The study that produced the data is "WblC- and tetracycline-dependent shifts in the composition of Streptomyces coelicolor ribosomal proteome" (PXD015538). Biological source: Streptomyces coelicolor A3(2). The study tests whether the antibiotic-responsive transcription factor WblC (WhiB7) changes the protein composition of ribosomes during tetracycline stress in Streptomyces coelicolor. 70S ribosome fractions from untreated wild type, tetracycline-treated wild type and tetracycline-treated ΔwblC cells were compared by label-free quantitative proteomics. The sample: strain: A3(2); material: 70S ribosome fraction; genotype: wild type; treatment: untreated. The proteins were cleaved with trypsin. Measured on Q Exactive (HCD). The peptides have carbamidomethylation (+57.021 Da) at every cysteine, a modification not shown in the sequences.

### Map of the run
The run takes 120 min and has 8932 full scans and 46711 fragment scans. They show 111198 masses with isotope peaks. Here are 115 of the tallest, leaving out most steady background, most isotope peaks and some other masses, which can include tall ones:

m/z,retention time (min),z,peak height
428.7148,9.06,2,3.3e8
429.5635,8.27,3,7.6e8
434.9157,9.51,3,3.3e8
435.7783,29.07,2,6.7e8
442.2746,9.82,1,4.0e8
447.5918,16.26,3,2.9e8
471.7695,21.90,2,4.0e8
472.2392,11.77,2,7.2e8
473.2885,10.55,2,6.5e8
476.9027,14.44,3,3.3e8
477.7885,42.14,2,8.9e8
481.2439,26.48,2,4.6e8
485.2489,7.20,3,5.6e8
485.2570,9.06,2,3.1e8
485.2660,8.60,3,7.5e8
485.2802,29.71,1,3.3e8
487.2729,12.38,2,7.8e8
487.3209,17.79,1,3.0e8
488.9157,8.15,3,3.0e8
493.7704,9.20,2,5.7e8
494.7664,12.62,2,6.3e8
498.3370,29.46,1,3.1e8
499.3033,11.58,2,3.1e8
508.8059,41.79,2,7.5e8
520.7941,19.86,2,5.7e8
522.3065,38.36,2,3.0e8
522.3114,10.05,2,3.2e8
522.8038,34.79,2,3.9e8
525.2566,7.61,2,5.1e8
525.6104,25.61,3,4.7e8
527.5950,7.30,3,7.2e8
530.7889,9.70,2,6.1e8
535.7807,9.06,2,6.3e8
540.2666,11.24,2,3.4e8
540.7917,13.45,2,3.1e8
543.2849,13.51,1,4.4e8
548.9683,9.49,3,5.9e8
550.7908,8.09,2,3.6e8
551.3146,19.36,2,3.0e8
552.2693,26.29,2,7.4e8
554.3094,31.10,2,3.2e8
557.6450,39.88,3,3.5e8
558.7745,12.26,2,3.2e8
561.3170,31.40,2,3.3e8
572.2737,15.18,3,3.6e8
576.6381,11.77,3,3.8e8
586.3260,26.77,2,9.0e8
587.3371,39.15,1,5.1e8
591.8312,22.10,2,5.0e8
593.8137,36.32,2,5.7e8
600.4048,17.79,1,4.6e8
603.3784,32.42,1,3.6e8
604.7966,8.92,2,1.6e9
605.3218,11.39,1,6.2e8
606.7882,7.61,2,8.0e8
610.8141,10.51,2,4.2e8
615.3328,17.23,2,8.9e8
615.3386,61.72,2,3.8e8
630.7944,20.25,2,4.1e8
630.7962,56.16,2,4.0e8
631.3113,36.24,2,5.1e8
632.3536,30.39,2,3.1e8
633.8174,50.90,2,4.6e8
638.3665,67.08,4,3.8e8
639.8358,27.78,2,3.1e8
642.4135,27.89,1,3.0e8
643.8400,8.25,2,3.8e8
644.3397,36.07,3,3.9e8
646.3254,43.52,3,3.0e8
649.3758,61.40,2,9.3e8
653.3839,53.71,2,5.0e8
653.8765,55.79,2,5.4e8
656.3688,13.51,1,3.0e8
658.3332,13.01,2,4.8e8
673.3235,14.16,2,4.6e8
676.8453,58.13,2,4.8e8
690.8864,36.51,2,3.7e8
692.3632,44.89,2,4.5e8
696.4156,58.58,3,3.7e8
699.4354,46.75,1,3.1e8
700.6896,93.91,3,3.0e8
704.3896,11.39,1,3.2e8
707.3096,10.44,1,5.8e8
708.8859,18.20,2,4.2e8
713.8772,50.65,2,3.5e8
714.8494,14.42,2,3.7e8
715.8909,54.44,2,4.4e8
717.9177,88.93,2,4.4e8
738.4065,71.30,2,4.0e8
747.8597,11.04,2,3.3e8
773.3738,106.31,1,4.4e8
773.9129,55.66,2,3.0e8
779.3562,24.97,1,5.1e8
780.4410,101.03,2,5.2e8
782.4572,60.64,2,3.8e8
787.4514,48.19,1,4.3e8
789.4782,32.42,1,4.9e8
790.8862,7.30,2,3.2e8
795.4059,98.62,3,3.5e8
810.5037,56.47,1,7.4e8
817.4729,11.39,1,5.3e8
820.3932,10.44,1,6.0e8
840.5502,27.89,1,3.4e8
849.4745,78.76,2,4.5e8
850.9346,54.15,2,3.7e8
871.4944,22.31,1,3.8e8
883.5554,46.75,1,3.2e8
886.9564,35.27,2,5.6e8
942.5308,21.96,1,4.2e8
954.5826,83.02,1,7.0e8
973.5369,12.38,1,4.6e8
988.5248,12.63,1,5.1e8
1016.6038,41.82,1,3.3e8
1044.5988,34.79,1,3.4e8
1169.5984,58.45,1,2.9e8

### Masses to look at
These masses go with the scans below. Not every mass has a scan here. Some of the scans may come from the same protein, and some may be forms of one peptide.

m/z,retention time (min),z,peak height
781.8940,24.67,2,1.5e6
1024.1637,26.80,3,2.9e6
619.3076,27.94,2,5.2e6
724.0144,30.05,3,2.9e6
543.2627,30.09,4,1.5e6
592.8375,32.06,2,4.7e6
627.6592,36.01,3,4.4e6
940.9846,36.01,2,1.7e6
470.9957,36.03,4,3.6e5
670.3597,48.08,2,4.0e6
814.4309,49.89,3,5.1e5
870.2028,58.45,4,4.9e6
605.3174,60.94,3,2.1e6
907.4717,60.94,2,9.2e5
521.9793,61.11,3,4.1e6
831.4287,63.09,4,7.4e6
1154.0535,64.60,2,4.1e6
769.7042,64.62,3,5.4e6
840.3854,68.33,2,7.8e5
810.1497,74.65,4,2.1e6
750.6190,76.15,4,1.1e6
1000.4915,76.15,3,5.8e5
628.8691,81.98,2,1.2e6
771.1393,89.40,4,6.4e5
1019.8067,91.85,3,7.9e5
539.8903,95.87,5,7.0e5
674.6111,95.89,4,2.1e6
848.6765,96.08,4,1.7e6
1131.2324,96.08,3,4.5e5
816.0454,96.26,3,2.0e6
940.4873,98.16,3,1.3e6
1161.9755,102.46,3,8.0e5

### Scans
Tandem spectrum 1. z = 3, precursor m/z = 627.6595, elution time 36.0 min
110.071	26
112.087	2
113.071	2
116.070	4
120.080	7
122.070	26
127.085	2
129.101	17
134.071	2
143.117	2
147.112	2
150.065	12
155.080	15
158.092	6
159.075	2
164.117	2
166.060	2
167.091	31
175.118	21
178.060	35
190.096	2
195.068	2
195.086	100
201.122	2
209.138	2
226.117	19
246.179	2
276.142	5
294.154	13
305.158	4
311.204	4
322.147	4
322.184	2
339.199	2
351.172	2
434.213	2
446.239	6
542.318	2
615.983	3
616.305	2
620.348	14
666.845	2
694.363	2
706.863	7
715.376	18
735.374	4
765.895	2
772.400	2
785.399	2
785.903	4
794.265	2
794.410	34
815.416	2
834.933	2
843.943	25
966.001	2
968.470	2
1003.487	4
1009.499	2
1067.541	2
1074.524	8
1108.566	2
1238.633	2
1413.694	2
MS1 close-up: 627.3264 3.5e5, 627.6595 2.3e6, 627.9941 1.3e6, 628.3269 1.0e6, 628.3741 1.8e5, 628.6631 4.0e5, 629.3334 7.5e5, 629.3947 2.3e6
Putative IDs:
1. GHVGTPGALAERDAQVFR: almost certain, 99%
Assignments:
175.12  y1
322.18  y2
620.35  y5
735.37  y6
446.24  y7++
666.85  y12++
715.38  y13++
765.90  y14++
794.41  y15++
843.94  y16++
195.09  b2
294.15  b3
351.17  b4
158.09  y1-NH3
305.16  y2-NH3
1003.49  y8-NH3
1074.52  y9-NH3
706.86  y13-NH3++
785.40  y15-H2O++
785.90  y15-NH3++
834.93  y16-H2O++
276.14  b3-H2O
434.21  b5-H2O
772.40  b9-H2O
167.09  a2
127.09  internal PG-CO
155.08  internal PG
159.08  internal GT
226.12  internal PGA
339.20  internal PGAL
110.07  imm H
112.09  imm R-NH3
120.08  imm F

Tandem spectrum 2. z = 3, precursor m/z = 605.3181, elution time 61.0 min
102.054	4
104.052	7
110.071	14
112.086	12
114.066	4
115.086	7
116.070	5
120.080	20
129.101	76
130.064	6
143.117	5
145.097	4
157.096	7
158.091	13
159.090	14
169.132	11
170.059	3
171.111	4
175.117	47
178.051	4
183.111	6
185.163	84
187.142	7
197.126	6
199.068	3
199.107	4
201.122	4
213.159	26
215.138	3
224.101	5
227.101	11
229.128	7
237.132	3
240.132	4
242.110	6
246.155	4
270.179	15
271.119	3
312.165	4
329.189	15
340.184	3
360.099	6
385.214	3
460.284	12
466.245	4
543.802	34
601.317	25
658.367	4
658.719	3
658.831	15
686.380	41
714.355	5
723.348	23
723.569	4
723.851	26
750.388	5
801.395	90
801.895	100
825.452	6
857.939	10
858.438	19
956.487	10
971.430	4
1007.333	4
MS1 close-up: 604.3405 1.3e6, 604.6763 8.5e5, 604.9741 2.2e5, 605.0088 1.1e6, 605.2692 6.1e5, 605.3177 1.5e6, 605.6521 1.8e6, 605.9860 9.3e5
Putative IDs:
1. VLGVEDDLMRPEITAR: almost certain, 99%
Assignments:
175.12  y1
246.16  y2
460.28  y4
686.38  y6
543.80  y9++
601.32  y10++
658.83  y11++
723.35  y12++
801.40  y14++
857.94  y15++
213.16  b2
270.18  b3
158.09  y1-NH3
229.13  y2-NH3
329.19  y3-H2O
825.45  y7-NH3
956.49  y8-NH3
185.16  a2
129.10  internal GV-CO
143.12  internal LG-CO
157.10  internal GV
171.11  internal LG
187.14  internal IT-CO
197.13  internal IT-H2O
199.11  internal PE-CO
215.14  internal IT
227.10  internal PE
340.18  internal PEI
360.10  internal EDD
102.05  imm E
104.05  imm M
112.09  imm R-NH3
723.85  y12++ isotope
801.90  y14++ isotope
858.44  y15++ isotope

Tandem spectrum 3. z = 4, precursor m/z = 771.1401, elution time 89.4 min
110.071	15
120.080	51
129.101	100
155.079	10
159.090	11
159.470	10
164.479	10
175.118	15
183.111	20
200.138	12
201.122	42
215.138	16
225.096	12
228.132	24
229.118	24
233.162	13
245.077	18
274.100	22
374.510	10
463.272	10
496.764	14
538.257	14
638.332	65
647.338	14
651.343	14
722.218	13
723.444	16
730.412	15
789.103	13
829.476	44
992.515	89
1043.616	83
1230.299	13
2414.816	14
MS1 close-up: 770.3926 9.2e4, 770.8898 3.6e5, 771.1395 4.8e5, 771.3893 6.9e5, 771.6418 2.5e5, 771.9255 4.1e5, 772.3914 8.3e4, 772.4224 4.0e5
Putative IDs:
1. ISADLFLDSGDLSDLNLEGLPEKPGTHAR isolated at M+1: about even, 60%
Assignments:
175.12  y1
638.33  y6
992.52  y9
496.76  y9++
201.12  b2
647.34  b6
183.11  b2-H2O
274.10  internal SAD
110.07  imm H
120.08  imm F

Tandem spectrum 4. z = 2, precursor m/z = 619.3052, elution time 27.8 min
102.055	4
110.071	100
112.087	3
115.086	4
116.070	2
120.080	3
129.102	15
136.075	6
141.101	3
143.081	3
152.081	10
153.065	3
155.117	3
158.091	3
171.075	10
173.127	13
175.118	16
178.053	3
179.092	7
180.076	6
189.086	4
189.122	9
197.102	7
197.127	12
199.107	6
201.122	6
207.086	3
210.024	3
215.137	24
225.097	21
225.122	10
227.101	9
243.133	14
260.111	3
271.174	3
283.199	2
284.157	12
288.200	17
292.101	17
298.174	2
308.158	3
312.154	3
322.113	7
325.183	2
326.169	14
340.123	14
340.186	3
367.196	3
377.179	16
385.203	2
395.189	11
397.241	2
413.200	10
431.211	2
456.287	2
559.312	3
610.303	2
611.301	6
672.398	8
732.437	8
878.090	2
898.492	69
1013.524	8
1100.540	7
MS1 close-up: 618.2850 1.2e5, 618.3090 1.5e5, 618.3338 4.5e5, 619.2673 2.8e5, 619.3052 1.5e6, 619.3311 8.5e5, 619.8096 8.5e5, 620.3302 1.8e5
Putative IDs:
1. HSDPELAAELR: highly likely, 90%
Assignments:
175.12  y1
288.20  y2
559.31  y5
672.40  y6
898.49  y8
1013.52  y9
1100.54  y10
225.10  b2
340.12  b3
158.09  y1-NH3
271.17  y2-NH3
207.09  b2-H2O
322.11  b3-H2O
197.10  a2
610.30  precursor-H2O++
115.09  internal AA-CO
143.08  internal AA
199.11  internal PE-CO
215.14  internal EL-CO
225.12  internal EL-H2O
227.10  internal PE
243.13  internal EL
340.19  internal PEL
385.20  internal ELAA
611.30  internal PELAAE
102.06  imm E
110.07  imm H
112.09  imm R-NH3

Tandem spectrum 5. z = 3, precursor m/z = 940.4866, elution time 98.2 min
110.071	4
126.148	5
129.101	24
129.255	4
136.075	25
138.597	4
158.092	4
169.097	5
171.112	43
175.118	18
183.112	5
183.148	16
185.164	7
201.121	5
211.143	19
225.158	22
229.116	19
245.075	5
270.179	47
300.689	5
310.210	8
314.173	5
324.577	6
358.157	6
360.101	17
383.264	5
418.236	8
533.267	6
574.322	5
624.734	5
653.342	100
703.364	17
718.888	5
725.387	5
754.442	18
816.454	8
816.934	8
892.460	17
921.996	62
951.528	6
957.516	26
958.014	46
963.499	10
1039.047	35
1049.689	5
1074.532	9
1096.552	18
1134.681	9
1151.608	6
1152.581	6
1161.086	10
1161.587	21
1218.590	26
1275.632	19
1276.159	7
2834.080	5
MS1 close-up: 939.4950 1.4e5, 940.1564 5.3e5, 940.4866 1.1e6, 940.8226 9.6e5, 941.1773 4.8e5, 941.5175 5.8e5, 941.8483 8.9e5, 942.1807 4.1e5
Putative IDs:
1. IGVLDEDYAPLVIDWRAPAAAPFYR isolated at M+1: almost certain, 99%
Assignments:
175.12  y1
653.34  y5
892.46  y8
963.50  y9
816.93  y14++
922.00  y16++
957.52  y17++
1039.05  y18++
1096.55  y19++
1161.09  y20++
1218.59  y21++
171.11  b2
270.18  b3
383.26  b4
158.09  y1-NH3
169.10  internal AP
183.15  internal PL-CO
201.12  internal LD-CO
211.14  internal PL
229.12  internal LD
245.08  internal DE
310.21  internal PLV
358.16  internal LDE
360.10  internal DED
136.08  imm Y
958.01  y17++ isotope
1161.59  y20++ isotope

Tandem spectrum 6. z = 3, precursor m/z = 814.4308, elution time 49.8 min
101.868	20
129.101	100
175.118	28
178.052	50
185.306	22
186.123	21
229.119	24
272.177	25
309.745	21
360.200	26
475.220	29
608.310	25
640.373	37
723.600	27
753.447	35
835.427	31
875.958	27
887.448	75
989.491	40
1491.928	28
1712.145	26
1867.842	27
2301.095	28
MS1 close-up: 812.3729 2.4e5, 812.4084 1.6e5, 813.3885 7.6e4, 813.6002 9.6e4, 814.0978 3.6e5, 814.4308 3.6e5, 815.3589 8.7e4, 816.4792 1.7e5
Putative IDs:
1. RLELQLNQLQSQSGKLEDQGR isolated at M+1: highly likely, 90%
Assignments:
175.12  y1
360.20  y3
475.22  y4
989.49  y9
640.37  b5
753.45  b6
835.43  y15-H2O++

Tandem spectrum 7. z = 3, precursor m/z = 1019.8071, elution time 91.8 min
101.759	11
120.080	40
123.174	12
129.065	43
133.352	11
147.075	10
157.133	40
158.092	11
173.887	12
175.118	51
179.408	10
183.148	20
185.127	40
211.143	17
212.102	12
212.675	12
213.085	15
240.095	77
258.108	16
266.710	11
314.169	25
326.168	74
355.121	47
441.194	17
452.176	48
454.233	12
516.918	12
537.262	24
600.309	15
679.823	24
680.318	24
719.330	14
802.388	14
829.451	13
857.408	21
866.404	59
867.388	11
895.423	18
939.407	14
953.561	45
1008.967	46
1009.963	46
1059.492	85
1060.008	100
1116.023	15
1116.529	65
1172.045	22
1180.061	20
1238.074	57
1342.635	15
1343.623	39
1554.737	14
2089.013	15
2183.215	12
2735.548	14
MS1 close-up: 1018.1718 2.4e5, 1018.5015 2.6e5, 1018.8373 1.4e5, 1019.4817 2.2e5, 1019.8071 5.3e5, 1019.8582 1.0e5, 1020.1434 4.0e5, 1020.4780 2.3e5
Putative IDs:
1. EQDPLDQLTGLDELMPQREETQWER isolated at M+1: highly likely, 90%
Assignments:
175.12  y1
679.82  y10++
866.40  y13++
1008.97  y16++
1059.49  y17++
1116.02  y18++
1180.06  y19++
1342.64  y22++
258.11  b2
158.09  y1-NH3
857.41  y13-H2O++
240.10  b2-H2O
355.12  b3-H2O
452.18  b4-H2O
326.17  internal DPL
441.19  internal DPLD
1116.53  y18++ isotope

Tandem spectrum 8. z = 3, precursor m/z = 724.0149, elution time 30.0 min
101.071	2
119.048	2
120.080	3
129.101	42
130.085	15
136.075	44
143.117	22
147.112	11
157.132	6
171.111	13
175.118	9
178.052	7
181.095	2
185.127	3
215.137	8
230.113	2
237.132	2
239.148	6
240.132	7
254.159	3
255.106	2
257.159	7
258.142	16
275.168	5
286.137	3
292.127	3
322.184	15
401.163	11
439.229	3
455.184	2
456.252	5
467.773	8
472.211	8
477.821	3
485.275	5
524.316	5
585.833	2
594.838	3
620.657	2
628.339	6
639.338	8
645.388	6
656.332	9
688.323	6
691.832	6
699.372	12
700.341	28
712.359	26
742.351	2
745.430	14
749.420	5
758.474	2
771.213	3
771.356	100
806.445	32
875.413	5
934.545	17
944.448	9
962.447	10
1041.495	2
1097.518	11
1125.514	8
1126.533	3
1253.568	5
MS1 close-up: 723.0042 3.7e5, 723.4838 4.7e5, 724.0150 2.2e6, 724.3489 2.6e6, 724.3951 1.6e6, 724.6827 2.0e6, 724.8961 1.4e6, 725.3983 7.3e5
Putative IDs:
1. ALDRAEDPRETLDYSYQK: highly likely, 90%
Assignments:
147.11  y1
275.17  y2
688.32  y5
700.34  y11++
185.13  b2
456.25  b4
656.33  b6
771.36  b7
129.10  y1-H2O
130.09  y1-NH3
257.16  y2-H2O
258.14  y2-NH3
691.83  y11-NH3++
439.23  b4-NH3
157.13  a2
628.34  a6
472.21  internal DRAE
712.36  internal PRETLD
101.07  imm Q
136.08  imm Y

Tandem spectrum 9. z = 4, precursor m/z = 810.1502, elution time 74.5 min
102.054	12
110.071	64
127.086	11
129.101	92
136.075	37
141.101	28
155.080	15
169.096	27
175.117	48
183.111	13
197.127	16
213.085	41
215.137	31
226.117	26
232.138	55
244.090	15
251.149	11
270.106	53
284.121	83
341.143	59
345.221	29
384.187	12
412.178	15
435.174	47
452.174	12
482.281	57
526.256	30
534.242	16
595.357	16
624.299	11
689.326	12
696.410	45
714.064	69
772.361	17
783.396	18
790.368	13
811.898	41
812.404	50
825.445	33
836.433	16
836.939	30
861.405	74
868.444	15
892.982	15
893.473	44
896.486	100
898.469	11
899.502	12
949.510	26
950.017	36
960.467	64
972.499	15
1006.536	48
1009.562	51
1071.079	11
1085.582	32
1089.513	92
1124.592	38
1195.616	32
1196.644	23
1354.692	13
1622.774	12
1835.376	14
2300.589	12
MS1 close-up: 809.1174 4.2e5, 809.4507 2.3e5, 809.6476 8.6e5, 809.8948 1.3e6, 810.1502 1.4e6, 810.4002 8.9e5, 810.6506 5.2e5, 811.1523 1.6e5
Putative IDs:
1. KGPDGAYTAVEPADGALGPDGTADIAETLHIGR isolated at M+2: almost certain, 99%
Assignments:
175.12  y1
232.14  y2
345.22  y3
482.28  y4
595.36  y5
696.41  y6
825.45  y7
896.49  y8
1009.56  y9
1124.59  y10
1195.62  y11
783.40  y15++
1622.77  y16
811.90  y16++
868.44  y17++
526.26  b6
689.33  b7
790.37  b8
861.41  b9
960.47  b10
1089.51  b11
169.10  b2-NH3
772.36  b8-H2O
127.09  internal GP-CO
155.08  internal GP
197.13  internal TL-H2O
213.09  internal PD
215.14  internal TL
244.09  internal DGA
251.15  internal LH
270.11  internal GPD
284.12  internal PAD
341.14  internal PDGA
412.18  internal PADGA
102.05  imm E
110.07  imm H
136.08  imm Y
812.40  y16++ isotope

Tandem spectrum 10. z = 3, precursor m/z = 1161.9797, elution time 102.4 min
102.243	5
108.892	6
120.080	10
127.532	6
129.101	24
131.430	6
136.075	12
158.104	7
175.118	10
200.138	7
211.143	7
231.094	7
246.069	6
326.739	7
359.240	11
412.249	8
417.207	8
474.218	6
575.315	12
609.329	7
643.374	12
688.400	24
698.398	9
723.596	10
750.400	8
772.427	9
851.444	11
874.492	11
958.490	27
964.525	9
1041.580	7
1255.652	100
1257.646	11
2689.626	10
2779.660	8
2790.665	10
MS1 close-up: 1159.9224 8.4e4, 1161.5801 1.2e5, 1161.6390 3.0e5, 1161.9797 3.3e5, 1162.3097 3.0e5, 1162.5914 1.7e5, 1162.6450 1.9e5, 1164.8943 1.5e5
Putative IDs:
1. YAGGILIVSPTPLLVAYTEGVLPSLGEEGQVAIR isolated at M+1: about even, 60%
Assignments:
175.12  y1
359.24  y3
772.43  y7
958.49  y9
1255.65  y12
575.32  b6
688.40  b7
874.49  b9
211.14  internal PL
231.09  internal TE
136.08  imm Y

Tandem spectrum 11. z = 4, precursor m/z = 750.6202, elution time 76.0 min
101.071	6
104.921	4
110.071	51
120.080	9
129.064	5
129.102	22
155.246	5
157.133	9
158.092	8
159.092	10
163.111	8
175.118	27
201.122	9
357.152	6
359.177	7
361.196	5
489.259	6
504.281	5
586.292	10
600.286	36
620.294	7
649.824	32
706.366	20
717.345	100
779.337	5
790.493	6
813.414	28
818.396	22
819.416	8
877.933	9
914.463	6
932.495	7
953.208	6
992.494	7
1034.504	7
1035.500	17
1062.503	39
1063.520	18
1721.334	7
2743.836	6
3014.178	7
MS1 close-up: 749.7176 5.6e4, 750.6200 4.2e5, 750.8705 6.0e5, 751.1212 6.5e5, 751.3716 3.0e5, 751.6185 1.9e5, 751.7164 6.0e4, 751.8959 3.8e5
Putative IDs:
1. LAQERTEYAHVIVDEAQDLTPMQWR: almost certain, 99%
Assignments:
175.12  y1
361.20  y2
489.26  y3
620.29  y4
717.35  y5
359.18  y5++
818.40  y6
600.29  b10++
649.82  b11++
706.37  b12++
813.41  b14++
877.93  b15++
158.09  y1-NH3
157.13  a2
101.07  imm Q
110.07  imm H
159.09  imm W

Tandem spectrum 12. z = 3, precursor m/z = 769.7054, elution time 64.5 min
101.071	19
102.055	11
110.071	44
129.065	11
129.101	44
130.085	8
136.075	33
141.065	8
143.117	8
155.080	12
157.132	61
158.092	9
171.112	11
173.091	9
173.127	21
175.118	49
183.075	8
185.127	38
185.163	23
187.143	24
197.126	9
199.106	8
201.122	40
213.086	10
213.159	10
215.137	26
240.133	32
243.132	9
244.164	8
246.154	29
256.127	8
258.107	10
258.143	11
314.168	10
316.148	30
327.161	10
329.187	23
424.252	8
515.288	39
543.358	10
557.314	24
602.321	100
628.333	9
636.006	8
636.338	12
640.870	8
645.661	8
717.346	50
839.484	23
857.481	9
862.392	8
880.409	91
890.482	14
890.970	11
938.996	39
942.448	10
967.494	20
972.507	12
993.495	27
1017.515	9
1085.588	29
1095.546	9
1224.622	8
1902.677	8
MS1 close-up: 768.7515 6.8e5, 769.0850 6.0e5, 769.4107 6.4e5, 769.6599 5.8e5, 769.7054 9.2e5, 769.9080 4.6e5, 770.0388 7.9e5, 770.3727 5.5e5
Putative IDs:
1. AIGSLADDAAGAEATLYDSPATAR: highly likely, 90%
Assignments:
175.12  y1
246.15  y2
515.29  y5
602.32  y6
717.35  y7
880.41  y8
993.50  y9
185.13  b2
628.33  b7
942.45  b11
158.09  y1-NH3
329.19  y3-H2O
862.39  y8-H2O
424.25  b5-H2O
157.13  a2
101.07  internal AG-CO
129.07  internal AG
143.12  internal IG-CO
155.08  internal AT-H2O
171.11  internal IG
173.09  internal AT
173.13  internal SL-CO
187.14  internal TL-CO
197.13  internal TL-H2O
201.12  internal SL
215.14  internal TL
240.13  internal IGS-H2O
256.13  internal SPA
258.11  internal DAA
258.14  internal IGS
102.06  imm E
136.08  imm Y

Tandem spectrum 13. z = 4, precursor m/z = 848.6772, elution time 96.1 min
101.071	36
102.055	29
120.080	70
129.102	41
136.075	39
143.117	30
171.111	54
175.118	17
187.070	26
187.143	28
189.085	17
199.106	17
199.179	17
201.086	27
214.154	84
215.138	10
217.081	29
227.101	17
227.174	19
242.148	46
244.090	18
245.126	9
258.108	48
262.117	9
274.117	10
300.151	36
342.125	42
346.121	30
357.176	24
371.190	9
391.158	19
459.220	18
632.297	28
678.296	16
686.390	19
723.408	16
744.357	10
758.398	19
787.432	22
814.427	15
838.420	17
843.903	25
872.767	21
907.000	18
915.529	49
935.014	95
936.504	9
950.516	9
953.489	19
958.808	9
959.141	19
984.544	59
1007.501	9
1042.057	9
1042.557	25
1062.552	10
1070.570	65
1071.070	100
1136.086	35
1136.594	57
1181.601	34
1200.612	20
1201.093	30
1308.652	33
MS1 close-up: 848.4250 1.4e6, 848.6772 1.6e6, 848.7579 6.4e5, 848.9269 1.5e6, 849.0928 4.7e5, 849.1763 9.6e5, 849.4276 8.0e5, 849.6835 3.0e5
Putative IDs:
1. IGEAFSGISEEMGDVGLAIQRAEDKTAQLQAR isolated at M+1: highly likely, 90%
Assignments:
175.12  y1
686.39  y6
787.43  y7
915.53  y8
935.01  y17++
984.54  y18++
1042.06  y19++
1070.57  y20++
1136.09  y21++
1200.61  y22++
1308.65  y24++
872.77  y24+++
1007.50  y28+++
171.11  b2
300.15  b3
371.19  b4
143.12  a2
242.15  internal GLA
258.11  internal GEA
346.12  internal SEE
101.07  imm Q
102.06  imm E
120.08  imm F
1042.56  y19++ isotope
1071.07  y20++ isotope
1136.59  y21++ isotope

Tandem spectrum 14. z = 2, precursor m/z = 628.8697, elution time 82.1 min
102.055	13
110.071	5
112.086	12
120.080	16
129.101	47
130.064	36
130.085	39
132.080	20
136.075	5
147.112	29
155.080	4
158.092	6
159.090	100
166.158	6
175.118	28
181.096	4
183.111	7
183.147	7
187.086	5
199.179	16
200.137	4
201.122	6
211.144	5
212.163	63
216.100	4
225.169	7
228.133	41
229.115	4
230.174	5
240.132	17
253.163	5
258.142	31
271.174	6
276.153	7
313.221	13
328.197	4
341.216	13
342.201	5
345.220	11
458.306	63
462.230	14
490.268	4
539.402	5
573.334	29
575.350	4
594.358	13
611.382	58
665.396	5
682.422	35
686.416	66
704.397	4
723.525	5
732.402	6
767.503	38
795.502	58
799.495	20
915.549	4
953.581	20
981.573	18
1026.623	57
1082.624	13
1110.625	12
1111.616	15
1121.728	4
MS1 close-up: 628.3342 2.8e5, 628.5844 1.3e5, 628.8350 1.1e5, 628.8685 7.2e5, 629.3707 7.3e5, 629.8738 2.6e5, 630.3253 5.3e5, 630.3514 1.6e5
Putative IDs:
1. RLLLDALWEK: highly likely, 85%
Assignments:
147.11  y1
276.15  y2
462.23  y3
611.38  b5
682.42  b6
795.50  b7
981.57  b8
1110.63  b9
129.10  y1-H2O
130.09  y1-NH3
258.14  y2-H2O
1082.62  y9-H2O
253.16  b2-NH3
594.36  b5-NH3
665.40  b6-NH3
767.50  a7
953.58  a8
342.20  internal LLD
102.06  imm E
112.09  imm R-NH3
159.09  imm W

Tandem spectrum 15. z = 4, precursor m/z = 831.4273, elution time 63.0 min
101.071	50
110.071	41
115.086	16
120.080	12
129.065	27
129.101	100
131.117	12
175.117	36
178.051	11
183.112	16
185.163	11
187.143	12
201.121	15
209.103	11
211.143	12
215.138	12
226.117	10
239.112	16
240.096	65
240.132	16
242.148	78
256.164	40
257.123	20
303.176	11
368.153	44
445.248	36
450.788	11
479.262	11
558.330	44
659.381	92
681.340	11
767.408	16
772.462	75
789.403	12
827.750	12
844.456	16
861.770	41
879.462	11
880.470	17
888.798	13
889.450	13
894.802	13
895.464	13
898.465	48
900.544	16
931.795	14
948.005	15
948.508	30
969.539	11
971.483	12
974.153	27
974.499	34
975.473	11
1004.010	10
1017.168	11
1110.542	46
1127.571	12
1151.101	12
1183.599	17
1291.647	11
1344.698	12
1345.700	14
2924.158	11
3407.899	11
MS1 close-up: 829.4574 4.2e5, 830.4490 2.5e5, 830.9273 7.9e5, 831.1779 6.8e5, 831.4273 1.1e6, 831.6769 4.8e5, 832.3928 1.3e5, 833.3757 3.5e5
Putative IDs:
1. AALQQQVTDLETQHATLQGEEEKLTLAAQR isolated at M+2: more likely than not, 70%
2. AALQQ(deam)QVTDLETQHATLQGEEEKLTLAAQR isolated at M+1: less likely, 5%
3. AALQ(deam)QQVTDLETQHATLQGEEEKLTLAAQR isolated at M+1: less likely, 5%
4. AALQQQ(deam)VTDLETQHATLQGEEEKLTLAAQR isolated at M+1: less likely, 5%
A deamidated peptide is hard to tell from a heavier isotope of the unmodified one.
Assignments under the best match:
175.12  y1
303.18  y2
445.25  y4
558.33  y5
659.38  y6
772.46  y7
900.54  y8
450.79  y8++
1344.70  y12
879.46  y16++
948.01  y17++
1183.60  y21++
789.40  y21+++
827.75  y22+++
1291.65  y23++
256.16  b3
115.09  a2
101.07  imm Q
110.07  imm H
948.51  y17++ isotope
1345.70  y12 isotope

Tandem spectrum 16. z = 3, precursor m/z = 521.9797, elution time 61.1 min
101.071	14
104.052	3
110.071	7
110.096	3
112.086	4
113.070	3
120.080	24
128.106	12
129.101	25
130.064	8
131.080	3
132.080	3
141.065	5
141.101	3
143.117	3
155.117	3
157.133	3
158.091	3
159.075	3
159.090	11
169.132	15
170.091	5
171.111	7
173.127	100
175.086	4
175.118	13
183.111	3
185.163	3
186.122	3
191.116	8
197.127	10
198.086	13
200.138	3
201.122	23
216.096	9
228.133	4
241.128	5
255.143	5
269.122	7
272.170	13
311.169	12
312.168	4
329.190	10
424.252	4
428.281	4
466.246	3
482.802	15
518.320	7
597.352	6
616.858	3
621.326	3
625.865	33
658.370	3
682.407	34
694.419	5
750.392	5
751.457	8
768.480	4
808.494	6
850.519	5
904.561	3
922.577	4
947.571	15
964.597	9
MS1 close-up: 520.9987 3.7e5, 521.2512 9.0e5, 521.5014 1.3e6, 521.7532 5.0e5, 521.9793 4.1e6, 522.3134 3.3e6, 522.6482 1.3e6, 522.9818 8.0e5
Putative IDs:
1. TVLGGTAPVNLLRPR: almost certain, 99%
Assignments:
175.12  y1
272.17  y2
768.48  y6
964.60  y8
482.80  y8++
518.32  y9++
597.35  y11++
625.87  y12++
682.41  y13++
201.12  b2
158.09  y1-NH3
255.14  y2-NH3
751.46  y6-NH3
850.52  y7-NH3
947.57  y8-NH3
616.86  y12-H2O++
183.11  b2-H2O
173.13  a2
131.08  internal GT-CO
141.07  internal GT-H2O
143.12  internal LG-CO
159.08  internal GT
169.13  internal PV-CO
171.11  internal LG
197.13  internal PV
198.09  internal GGT-H2O
200.14  internal NL-CO
216.10  internal GGT
228.13  internal NL
311.17  internal PVN
424.25  internal PVNL
112.09  imm R-NH3

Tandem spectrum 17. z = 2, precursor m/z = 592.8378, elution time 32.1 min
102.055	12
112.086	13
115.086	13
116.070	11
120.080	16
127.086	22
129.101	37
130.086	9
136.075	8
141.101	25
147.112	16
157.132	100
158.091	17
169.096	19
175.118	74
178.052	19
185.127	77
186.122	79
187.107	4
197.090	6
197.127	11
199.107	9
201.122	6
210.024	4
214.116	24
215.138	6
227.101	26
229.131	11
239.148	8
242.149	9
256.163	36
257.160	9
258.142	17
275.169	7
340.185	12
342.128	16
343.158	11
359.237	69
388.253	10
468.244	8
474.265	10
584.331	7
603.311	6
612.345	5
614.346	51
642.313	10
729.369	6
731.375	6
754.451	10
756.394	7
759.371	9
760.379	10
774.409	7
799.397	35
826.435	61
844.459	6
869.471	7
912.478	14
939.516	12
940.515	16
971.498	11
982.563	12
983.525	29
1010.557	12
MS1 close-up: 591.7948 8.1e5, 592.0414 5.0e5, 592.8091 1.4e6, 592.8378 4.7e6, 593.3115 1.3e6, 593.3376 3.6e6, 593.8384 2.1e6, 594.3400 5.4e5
Putative IDs:
1. ALALGREDLAR: almost certain, 99%
Assignments:
175.12  y1
359.24  y3
474.27  y4
185.13  b2
256.16  b3
826.44  b8
939.52  b9
1010.56  b10
158.09  y1-NH3
229.13  y2-NH3
799.40  y7-NH3
912.48  y8-NH3
983.53  y9-NH3
157.13  a2
982.56  a10
242.15  internal ALG
102.06  imm E
112.09  imm R-NH3

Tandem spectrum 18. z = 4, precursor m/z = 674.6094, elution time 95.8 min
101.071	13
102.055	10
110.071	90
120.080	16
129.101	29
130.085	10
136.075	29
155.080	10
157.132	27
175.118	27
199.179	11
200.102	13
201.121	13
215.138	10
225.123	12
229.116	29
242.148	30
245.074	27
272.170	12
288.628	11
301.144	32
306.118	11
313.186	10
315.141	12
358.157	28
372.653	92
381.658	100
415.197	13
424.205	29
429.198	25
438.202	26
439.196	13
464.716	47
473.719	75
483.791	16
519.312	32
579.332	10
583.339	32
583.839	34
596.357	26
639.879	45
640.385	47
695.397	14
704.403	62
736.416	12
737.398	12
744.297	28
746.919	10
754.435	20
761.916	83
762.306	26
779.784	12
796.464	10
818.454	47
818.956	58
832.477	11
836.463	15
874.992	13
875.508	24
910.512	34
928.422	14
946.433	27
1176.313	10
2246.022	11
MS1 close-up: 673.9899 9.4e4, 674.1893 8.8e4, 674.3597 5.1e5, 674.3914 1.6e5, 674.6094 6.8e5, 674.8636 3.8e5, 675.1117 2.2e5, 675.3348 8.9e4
Putative IDs:
1. EGHSVHDIALLDELQAIVGTPARPR isolated at M+1: almost certain, 99%
Assignments:
175.12  y1
272.17  y2
596.36  y5
754.44  y7
483.79  y9++
519.31  y10++
583.34  y11++
639.88  y12++
704.40  y13++
761.92  y14++
818.45  y15++
874.99  y16++
910.51  y17++
762.31  b7
381.66  b7++
438.20  b8++
946.43  b9
473.72  b9++
579.33  y5-NH3
736.42  y7-H2O
737.40  y7-NH3
836.46  y8-NH3
695.40  y13-H2O++
306.12  b3-H2O
315.14  b6-H2O++
744.30  b7-H2O
372.65  b7-H2O++
429.20  b8-H2O++
928.42  b9-H2O
464.72  b9-H2O++
102.06  a1
200.10  internal QA
201.12  internal DI-CO
229.12  internal DI
242.15  internal LQ
245.07  internal DE
313.19  internal LQA
358.16  internal LDE
101.07  imm Q
110.07  imm H
583.84  y11++ isotope
640.39  y12++ isotope
818.96  y15++ isotope

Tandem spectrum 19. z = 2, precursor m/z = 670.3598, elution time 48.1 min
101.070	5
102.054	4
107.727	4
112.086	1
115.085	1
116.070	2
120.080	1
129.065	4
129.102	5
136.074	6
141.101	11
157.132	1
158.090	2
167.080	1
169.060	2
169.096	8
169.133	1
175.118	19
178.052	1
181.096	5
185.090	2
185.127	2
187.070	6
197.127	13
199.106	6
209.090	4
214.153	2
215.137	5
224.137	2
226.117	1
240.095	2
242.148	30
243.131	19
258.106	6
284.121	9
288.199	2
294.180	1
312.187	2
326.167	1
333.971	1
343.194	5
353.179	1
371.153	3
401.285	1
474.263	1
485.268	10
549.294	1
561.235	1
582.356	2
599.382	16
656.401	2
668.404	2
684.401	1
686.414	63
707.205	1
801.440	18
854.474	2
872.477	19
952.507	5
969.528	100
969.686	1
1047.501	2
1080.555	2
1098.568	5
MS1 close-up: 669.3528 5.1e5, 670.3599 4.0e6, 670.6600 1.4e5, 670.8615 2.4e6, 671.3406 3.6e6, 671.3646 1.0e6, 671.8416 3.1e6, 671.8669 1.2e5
Putative IDs:
1. GALEPADSPTLLR: almost certain, 99%
Assignments:
175.12  y1
288.20  y2
401.29  y3
599.38  y5
686.41  y6
801.44  y7
872.48  y8
969.53  y9
485.27  y9++
1098.57  y10
129.07  b2
242.15  b3
158.09  y1-NH3
582.36  y5-NH3
668.40  y6-H2O
854.47  y8-H2O
952.51  y9-NH3
1080.56  y10-H2O
224.14  b3-H2O
353.18  b4-H2O
101.07  a2
214.15  a3
141.10  internal PA-CO
157.13  internal AL-CO
167.08  internal SP-H2O
169.10  internal PA
181.10  internal PT-H2O
185.09  internal SP
185.13  internal AL
187.07  internal AD
197.13  internal TL-H2O
199.11  internal PT
215.14  internal TL
243.13  internal LE
284.12  internal PAD
294.18  internal PTL-H2O
312.19  internal PTL
371.15  internal PADS
102.05  imm E
112.09  imm R-NH3

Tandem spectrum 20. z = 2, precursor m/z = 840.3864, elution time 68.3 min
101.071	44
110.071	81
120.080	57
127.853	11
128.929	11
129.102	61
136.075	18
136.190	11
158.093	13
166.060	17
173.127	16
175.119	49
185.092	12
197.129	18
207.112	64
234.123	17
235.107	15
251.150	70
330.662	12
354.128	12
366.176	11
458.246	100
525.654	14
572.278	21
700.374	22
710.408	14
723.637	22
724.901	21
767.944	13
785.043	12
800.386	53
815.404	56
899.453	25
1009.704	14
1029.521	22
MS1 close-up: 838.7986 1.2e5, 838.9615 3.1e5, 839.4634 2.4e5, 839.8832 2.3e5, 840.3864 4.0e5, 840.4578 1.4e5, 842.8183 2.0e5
Putative IDs:
1. SFQDGDTIDIEPWR isolated at M+1: highly likely, 90%
Assignments:
175.12  y1
458.25  y3
700.37  y5
815.40  y6
1029.52  y8
235.11  b2
158.09  y1-NH3
207.11  a2
101.07  imm Q
120.08  imm F

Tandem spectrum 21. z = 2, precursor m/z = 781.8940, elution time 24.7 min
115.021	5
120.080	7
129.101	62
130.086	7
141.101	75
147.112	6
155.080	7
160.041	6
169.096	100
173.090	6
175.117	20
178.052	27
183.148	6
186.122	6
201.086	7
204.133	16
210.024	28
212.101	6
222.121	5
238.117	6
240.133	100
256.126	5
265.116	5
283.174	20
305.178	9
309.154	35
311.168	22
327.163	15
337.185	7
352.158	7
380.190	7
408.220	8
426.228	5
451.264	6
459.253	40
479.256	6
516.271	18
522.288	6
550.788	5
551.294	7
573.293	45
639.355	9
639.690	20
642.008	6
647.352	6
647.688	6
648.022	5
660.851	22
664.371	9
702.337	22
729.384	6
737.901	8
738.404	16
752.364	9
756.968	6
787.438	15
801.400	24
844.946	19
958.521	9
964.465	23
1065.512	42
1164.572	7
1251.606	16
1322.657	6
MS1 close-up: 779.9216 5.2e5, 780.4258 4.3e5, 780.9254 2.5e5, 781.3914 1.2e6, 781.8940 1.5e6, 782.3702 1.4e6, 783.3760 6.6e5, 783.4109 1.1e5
Putative IDs:
1. APAASVTYVEGGPGTGK isolated at M+1: almost certain, 99%
Assignments:
147.11  y1
204.13  y2
305.18  y3
459.25  y5
516.27  y6
573.29  y7
702.34  y8
801.40  y9
964.47  y10
1065.51  y11
1164.57  y12
1251.61  y13
1322.66  y14
169.10  b2
240.13  b3
311.17  b4
129.10  y1-H2O
130.09  y1-NH3
186.12  y2-H2O
222.12  b3-H2O
380.19  b5-H2O
479.26  b6-H2O
141.10  a2
283.17  a4
155.08  internal GP
212.10  internal GGP
238.12  internal PGT-H2O
256.13  internal PGT
265.12  internal TY
327.16  internal PAAS
426.23  internal PAASV

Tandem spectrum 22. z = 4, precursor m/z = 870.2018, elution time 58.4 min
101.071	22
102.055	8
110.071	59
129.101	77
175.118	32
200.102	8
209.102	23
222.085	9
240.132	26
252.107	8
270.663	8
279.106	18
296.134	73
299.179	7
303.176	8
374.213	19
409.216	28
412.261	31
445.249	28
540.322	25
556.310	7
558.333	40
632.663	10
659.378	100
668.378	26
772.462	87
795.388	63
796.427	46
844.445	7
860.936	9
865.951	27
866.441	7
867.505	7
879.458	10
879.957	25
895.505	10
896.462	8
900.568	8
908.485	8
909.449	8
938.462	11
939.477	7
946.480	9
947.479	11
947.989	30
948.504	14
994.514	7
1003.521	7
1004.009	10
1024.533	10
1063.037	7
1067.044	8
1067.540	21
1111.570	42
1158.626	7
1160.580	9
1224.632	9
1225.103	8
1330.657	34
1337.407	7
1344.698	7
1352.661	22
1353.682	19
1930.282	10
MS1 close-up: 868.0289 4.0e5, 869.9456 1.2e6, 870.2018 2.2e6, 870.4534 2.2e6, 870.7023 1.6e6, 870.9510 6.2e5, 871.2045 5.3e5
Putative IDs:
1. RAALQQQVTDLETQHATLQ(deam)GEEEKLTLAAQR: more likely than not, 75%
2. RAALQQQVTDLETQ(deam)HATLQGEEEKLTLAAQR: less likely, 15%
Localization is not certain.
Assignments under the best match:
175.12  y1
303.18  y2
374.21  y3
445.25  y4
558.33  y5
659.38  y6
772.46  y7
900.57  y8
1158.63  y10
1344.70  y12
844.45  y15++
879.96  y16++
948.50  y17++
632.66  y17+++
1063.04  y19++
299.18  b3
412.26  b4
540.32  b5
270.66  b5++
668.38  b6
796.43  b7
895.51  b8
1111.57  b10
946.48  b17++
1067.54  b19++
1160.58  b21++
1225.10  b22++
1353.68  b24++
939.48  y17-H2O++
1003.52  y18-H2O++
1004.01  y18-NH3++
994.51  b18-NH3++
867.51  a8
865.95  precursor-NH3++++
200.10  internal AQ
209.10  internal HA
101.07  imm Q
102.06  imm E
110.07  imm H

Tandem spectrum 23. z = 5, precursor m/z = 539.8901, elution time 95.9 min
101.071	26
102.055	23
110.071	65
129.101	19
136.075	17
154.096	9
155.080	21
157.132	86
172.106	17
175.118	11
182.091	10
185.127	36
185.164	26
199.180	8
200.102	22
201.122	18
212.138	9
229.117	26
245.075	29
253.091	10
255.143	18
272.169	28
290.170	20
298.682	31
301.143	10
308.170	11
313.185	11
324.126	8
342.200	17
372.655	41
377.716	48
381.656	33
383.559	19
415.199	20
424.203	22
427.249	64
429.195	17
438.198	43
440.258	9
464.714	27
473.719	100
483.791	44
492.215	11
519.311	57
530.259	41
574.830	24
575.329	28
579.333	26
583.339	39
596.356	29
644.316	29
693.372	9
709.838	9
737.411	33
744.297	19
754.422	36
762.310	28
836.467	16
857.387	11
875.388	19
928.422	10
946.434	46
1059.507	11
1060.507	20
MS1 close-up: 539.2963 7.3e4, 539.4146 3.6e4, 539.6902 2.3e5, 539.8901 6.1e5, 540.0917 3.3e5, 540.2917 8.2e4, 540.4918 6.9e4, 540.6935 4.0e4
Putative IDs:
1. EGHSVHDIALLDELQAIVGTPARPR isolated at M+1: almost certain, 99%
Assignments:
175.12  y1
272.17  y2
596.36  y5
298.68  y5++
754.42  y7
377.72  y7++
427.25  y8++
483.79  y9++
519.31  y10++
583.34  y11++
324.13  b3
762.31  b7
381.66  b7++
875.39  b8
438.20  b8++
946.43  b9
473.72  b9++
1059.51  b10
530.26  b10++
644.32  b12++
255.14  y2-NH3
579.33  y5-NH3
290.17  y5-NH3++
836.47  y8-NH3
574.83  y11-NH3++
492.22  b5-H2O
744.30  b7-H2O
372.66  b7-H2O++
857.39  b8-H2O
429.20  b8-H2O++
928.42  b9-H2O
464.71  b9-H2O++
102.06  a1
157.13  internal IA-CO
172.11  internal QA-CO
185.13  internal IA
200.10  internal QA
201.12  internal DI-CO
229.12  internal DI
245.08  internal DE
253.09  internal HD
313.19  internal LQA
342.20  internal LLD
101.07  imm Q
110.07  imm H
575.33  y11-NH3++ isotope
1060.51  b10 isotope

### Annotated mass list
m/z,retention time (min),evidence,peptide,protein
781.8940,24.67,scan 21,APAASVTYVEGGPGTGK isolated at M+1,Helicase protein (Q9L1U3)
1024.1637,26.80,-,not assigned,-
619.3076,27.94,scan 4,HSDPELAAELR,Helicase protein (Q9L1U3)
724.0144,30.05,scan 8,ALDRAEDPRETLDYSYQK,PspA/IM30 family protein (Q9S2R8)
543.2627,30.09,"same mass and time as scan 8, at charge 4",ALDRAEDPRETLDYSYQK,PspA/IM30 family protein (Q9S2R8)
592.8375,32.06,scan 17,ALALGREDLAR,PspA/IM30 family protein (Q9S2R8)
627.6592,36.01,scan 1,GHVGTPGALAERDAQVFR,Helicase protein (Q9L1U3)
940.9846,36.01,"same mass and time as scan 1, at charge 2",GHVGTPGALAERDAQVFR,Helicase protein (Q9L1U3)
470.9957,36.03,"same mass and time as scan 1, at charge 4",GHVGTPGALAERDAQVFR,Helicase protein (Q9L1U3)
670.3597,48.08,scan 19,GALEPADSPTLLR,Helicase protein (Q9L1U3)
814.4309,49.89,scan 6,RLELQLNQLQSQSGKLEDQGR isolated at M+1,PspA/IM30 family protein (Q9S2R8)
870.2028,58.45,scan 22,RAALQQQVTDLETQHATLQ(deam)GEEEKLTLAAQR (site uncertain),PspA/IM30 family protein (Q9S2R8)
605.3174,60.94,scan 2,VLGVEDDLMRPEITAR,Helicase protein (Q9L1U3)
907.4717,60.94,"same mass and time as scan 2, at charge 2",VLGVEDDLMRPEITAR,Helicase protein (Q9L1U3)
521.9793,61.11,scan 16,TVLGGTAPVNLLRPR,Helicase protein (Q9L1U3)
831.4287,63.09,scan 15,AALQQQVTDLETQHATLQGEEEKLTLAAQR isolated at M+2 (uncertain),PspA/IM30 family protein (Q9S2R8)
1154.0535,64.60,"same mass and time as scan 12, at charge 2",AIGSLADDAAGAEATLYDSPATAR,Helicase protein (Q9L1U3)
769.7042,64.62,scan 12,AIGSLADDAAGAEATLYDSPATAR,Helicase protein (Q9L1U3)
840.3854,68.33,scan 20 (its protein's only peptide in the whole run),SFQDGDTIDIEPWR isolated at M+1,Reductase iron-sulfur protein (Q9RCY8) (rests on one peptide)
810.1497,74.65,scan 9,KGPDGAYTAVEPADGALGPDGTADIAETLHIGR isolated at M+2,Helicase protein (Q9L1U3)
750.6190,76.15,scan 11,LAQERTEYAHVIVDEAQDLTPMQWR,Helicase protein (Q9L1U3)
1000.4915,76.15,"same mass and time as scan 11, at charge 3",LAQERTEYAHVIVDEAQDLTPMQWR,Helicase protein (Q9L1U3)
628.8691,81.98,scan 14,RLLLDALWEK,Helicase protein (Q9L1U3)
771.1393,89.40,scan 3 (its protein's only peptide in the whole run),ISADLFLDSGDLSDLNLEGLPEKPGTHAR isolated at M+1 (uncertain),"ATP-binding protein (Q9X8D4), if the peptide is right (rests on one peptide)"
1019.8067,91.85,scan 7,EQDPLDQLTGLDELMPQREETQWER isolated at M+1,Helicase protein (Q9L1U3)
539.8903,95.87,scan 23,EGHSVHDIALLDELQAIVGTPARPR isolated at M+1,Helicase protein (Q9L1U3)
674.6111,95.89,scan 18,EGHSVHDIALLDELQAIVGTPARPR isolated at M+1,Helicase protein (Q9L1U3)
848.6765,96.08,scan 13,IGEAFSGISEEMGDVGLAIQRAEDKTAQLQAR isolated at M+1,PspA/IM30 family protein (Q9S2R8)
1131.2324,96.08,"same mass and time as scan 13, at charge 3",IGEAFSGISEEMGDVGLAIQRAEDKTAQLQAR isolated at M+1,PspA/IM30 family protein (Q9S2R8)
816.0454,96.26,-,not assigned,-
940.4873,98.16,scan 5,IGVLDEDYAPLVIDWRAPAAAPFYR isolated at M+1,Helicase protein (Q9L1U3)
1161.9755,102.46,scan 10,YAGGILIVSPTPLLVAYTEGVLPSLGEEGQVAIR isolated at M+1 (uncertain),"Helicase protein (Q9L1U3), if the peptide is right"

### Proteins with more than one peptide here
- Scans 1, 2, 4, 5, 7, 9, 11, 12, 14, 16, 18, 19, 21 and 23: 13 peptides of Helicase protein (SCO2952, Q9L1U3). These scans cover residues 31-48, 78-135, 157-172, 215-231, 284-307, 324-336, 357-371, 374-383, 390-400, 462-486, 490-514 and 518-542 of its 744 residues. Scan 10 may belong here too.
- Scans 6, 8, 13, 15, 17 and 22: 6 peptides of PspA/IM30 family protein (SCO2168, Q9S2R8). These scans cover residues 10-27, 48-68, 70-80, 86-116 and 144-175 of its 259 residues.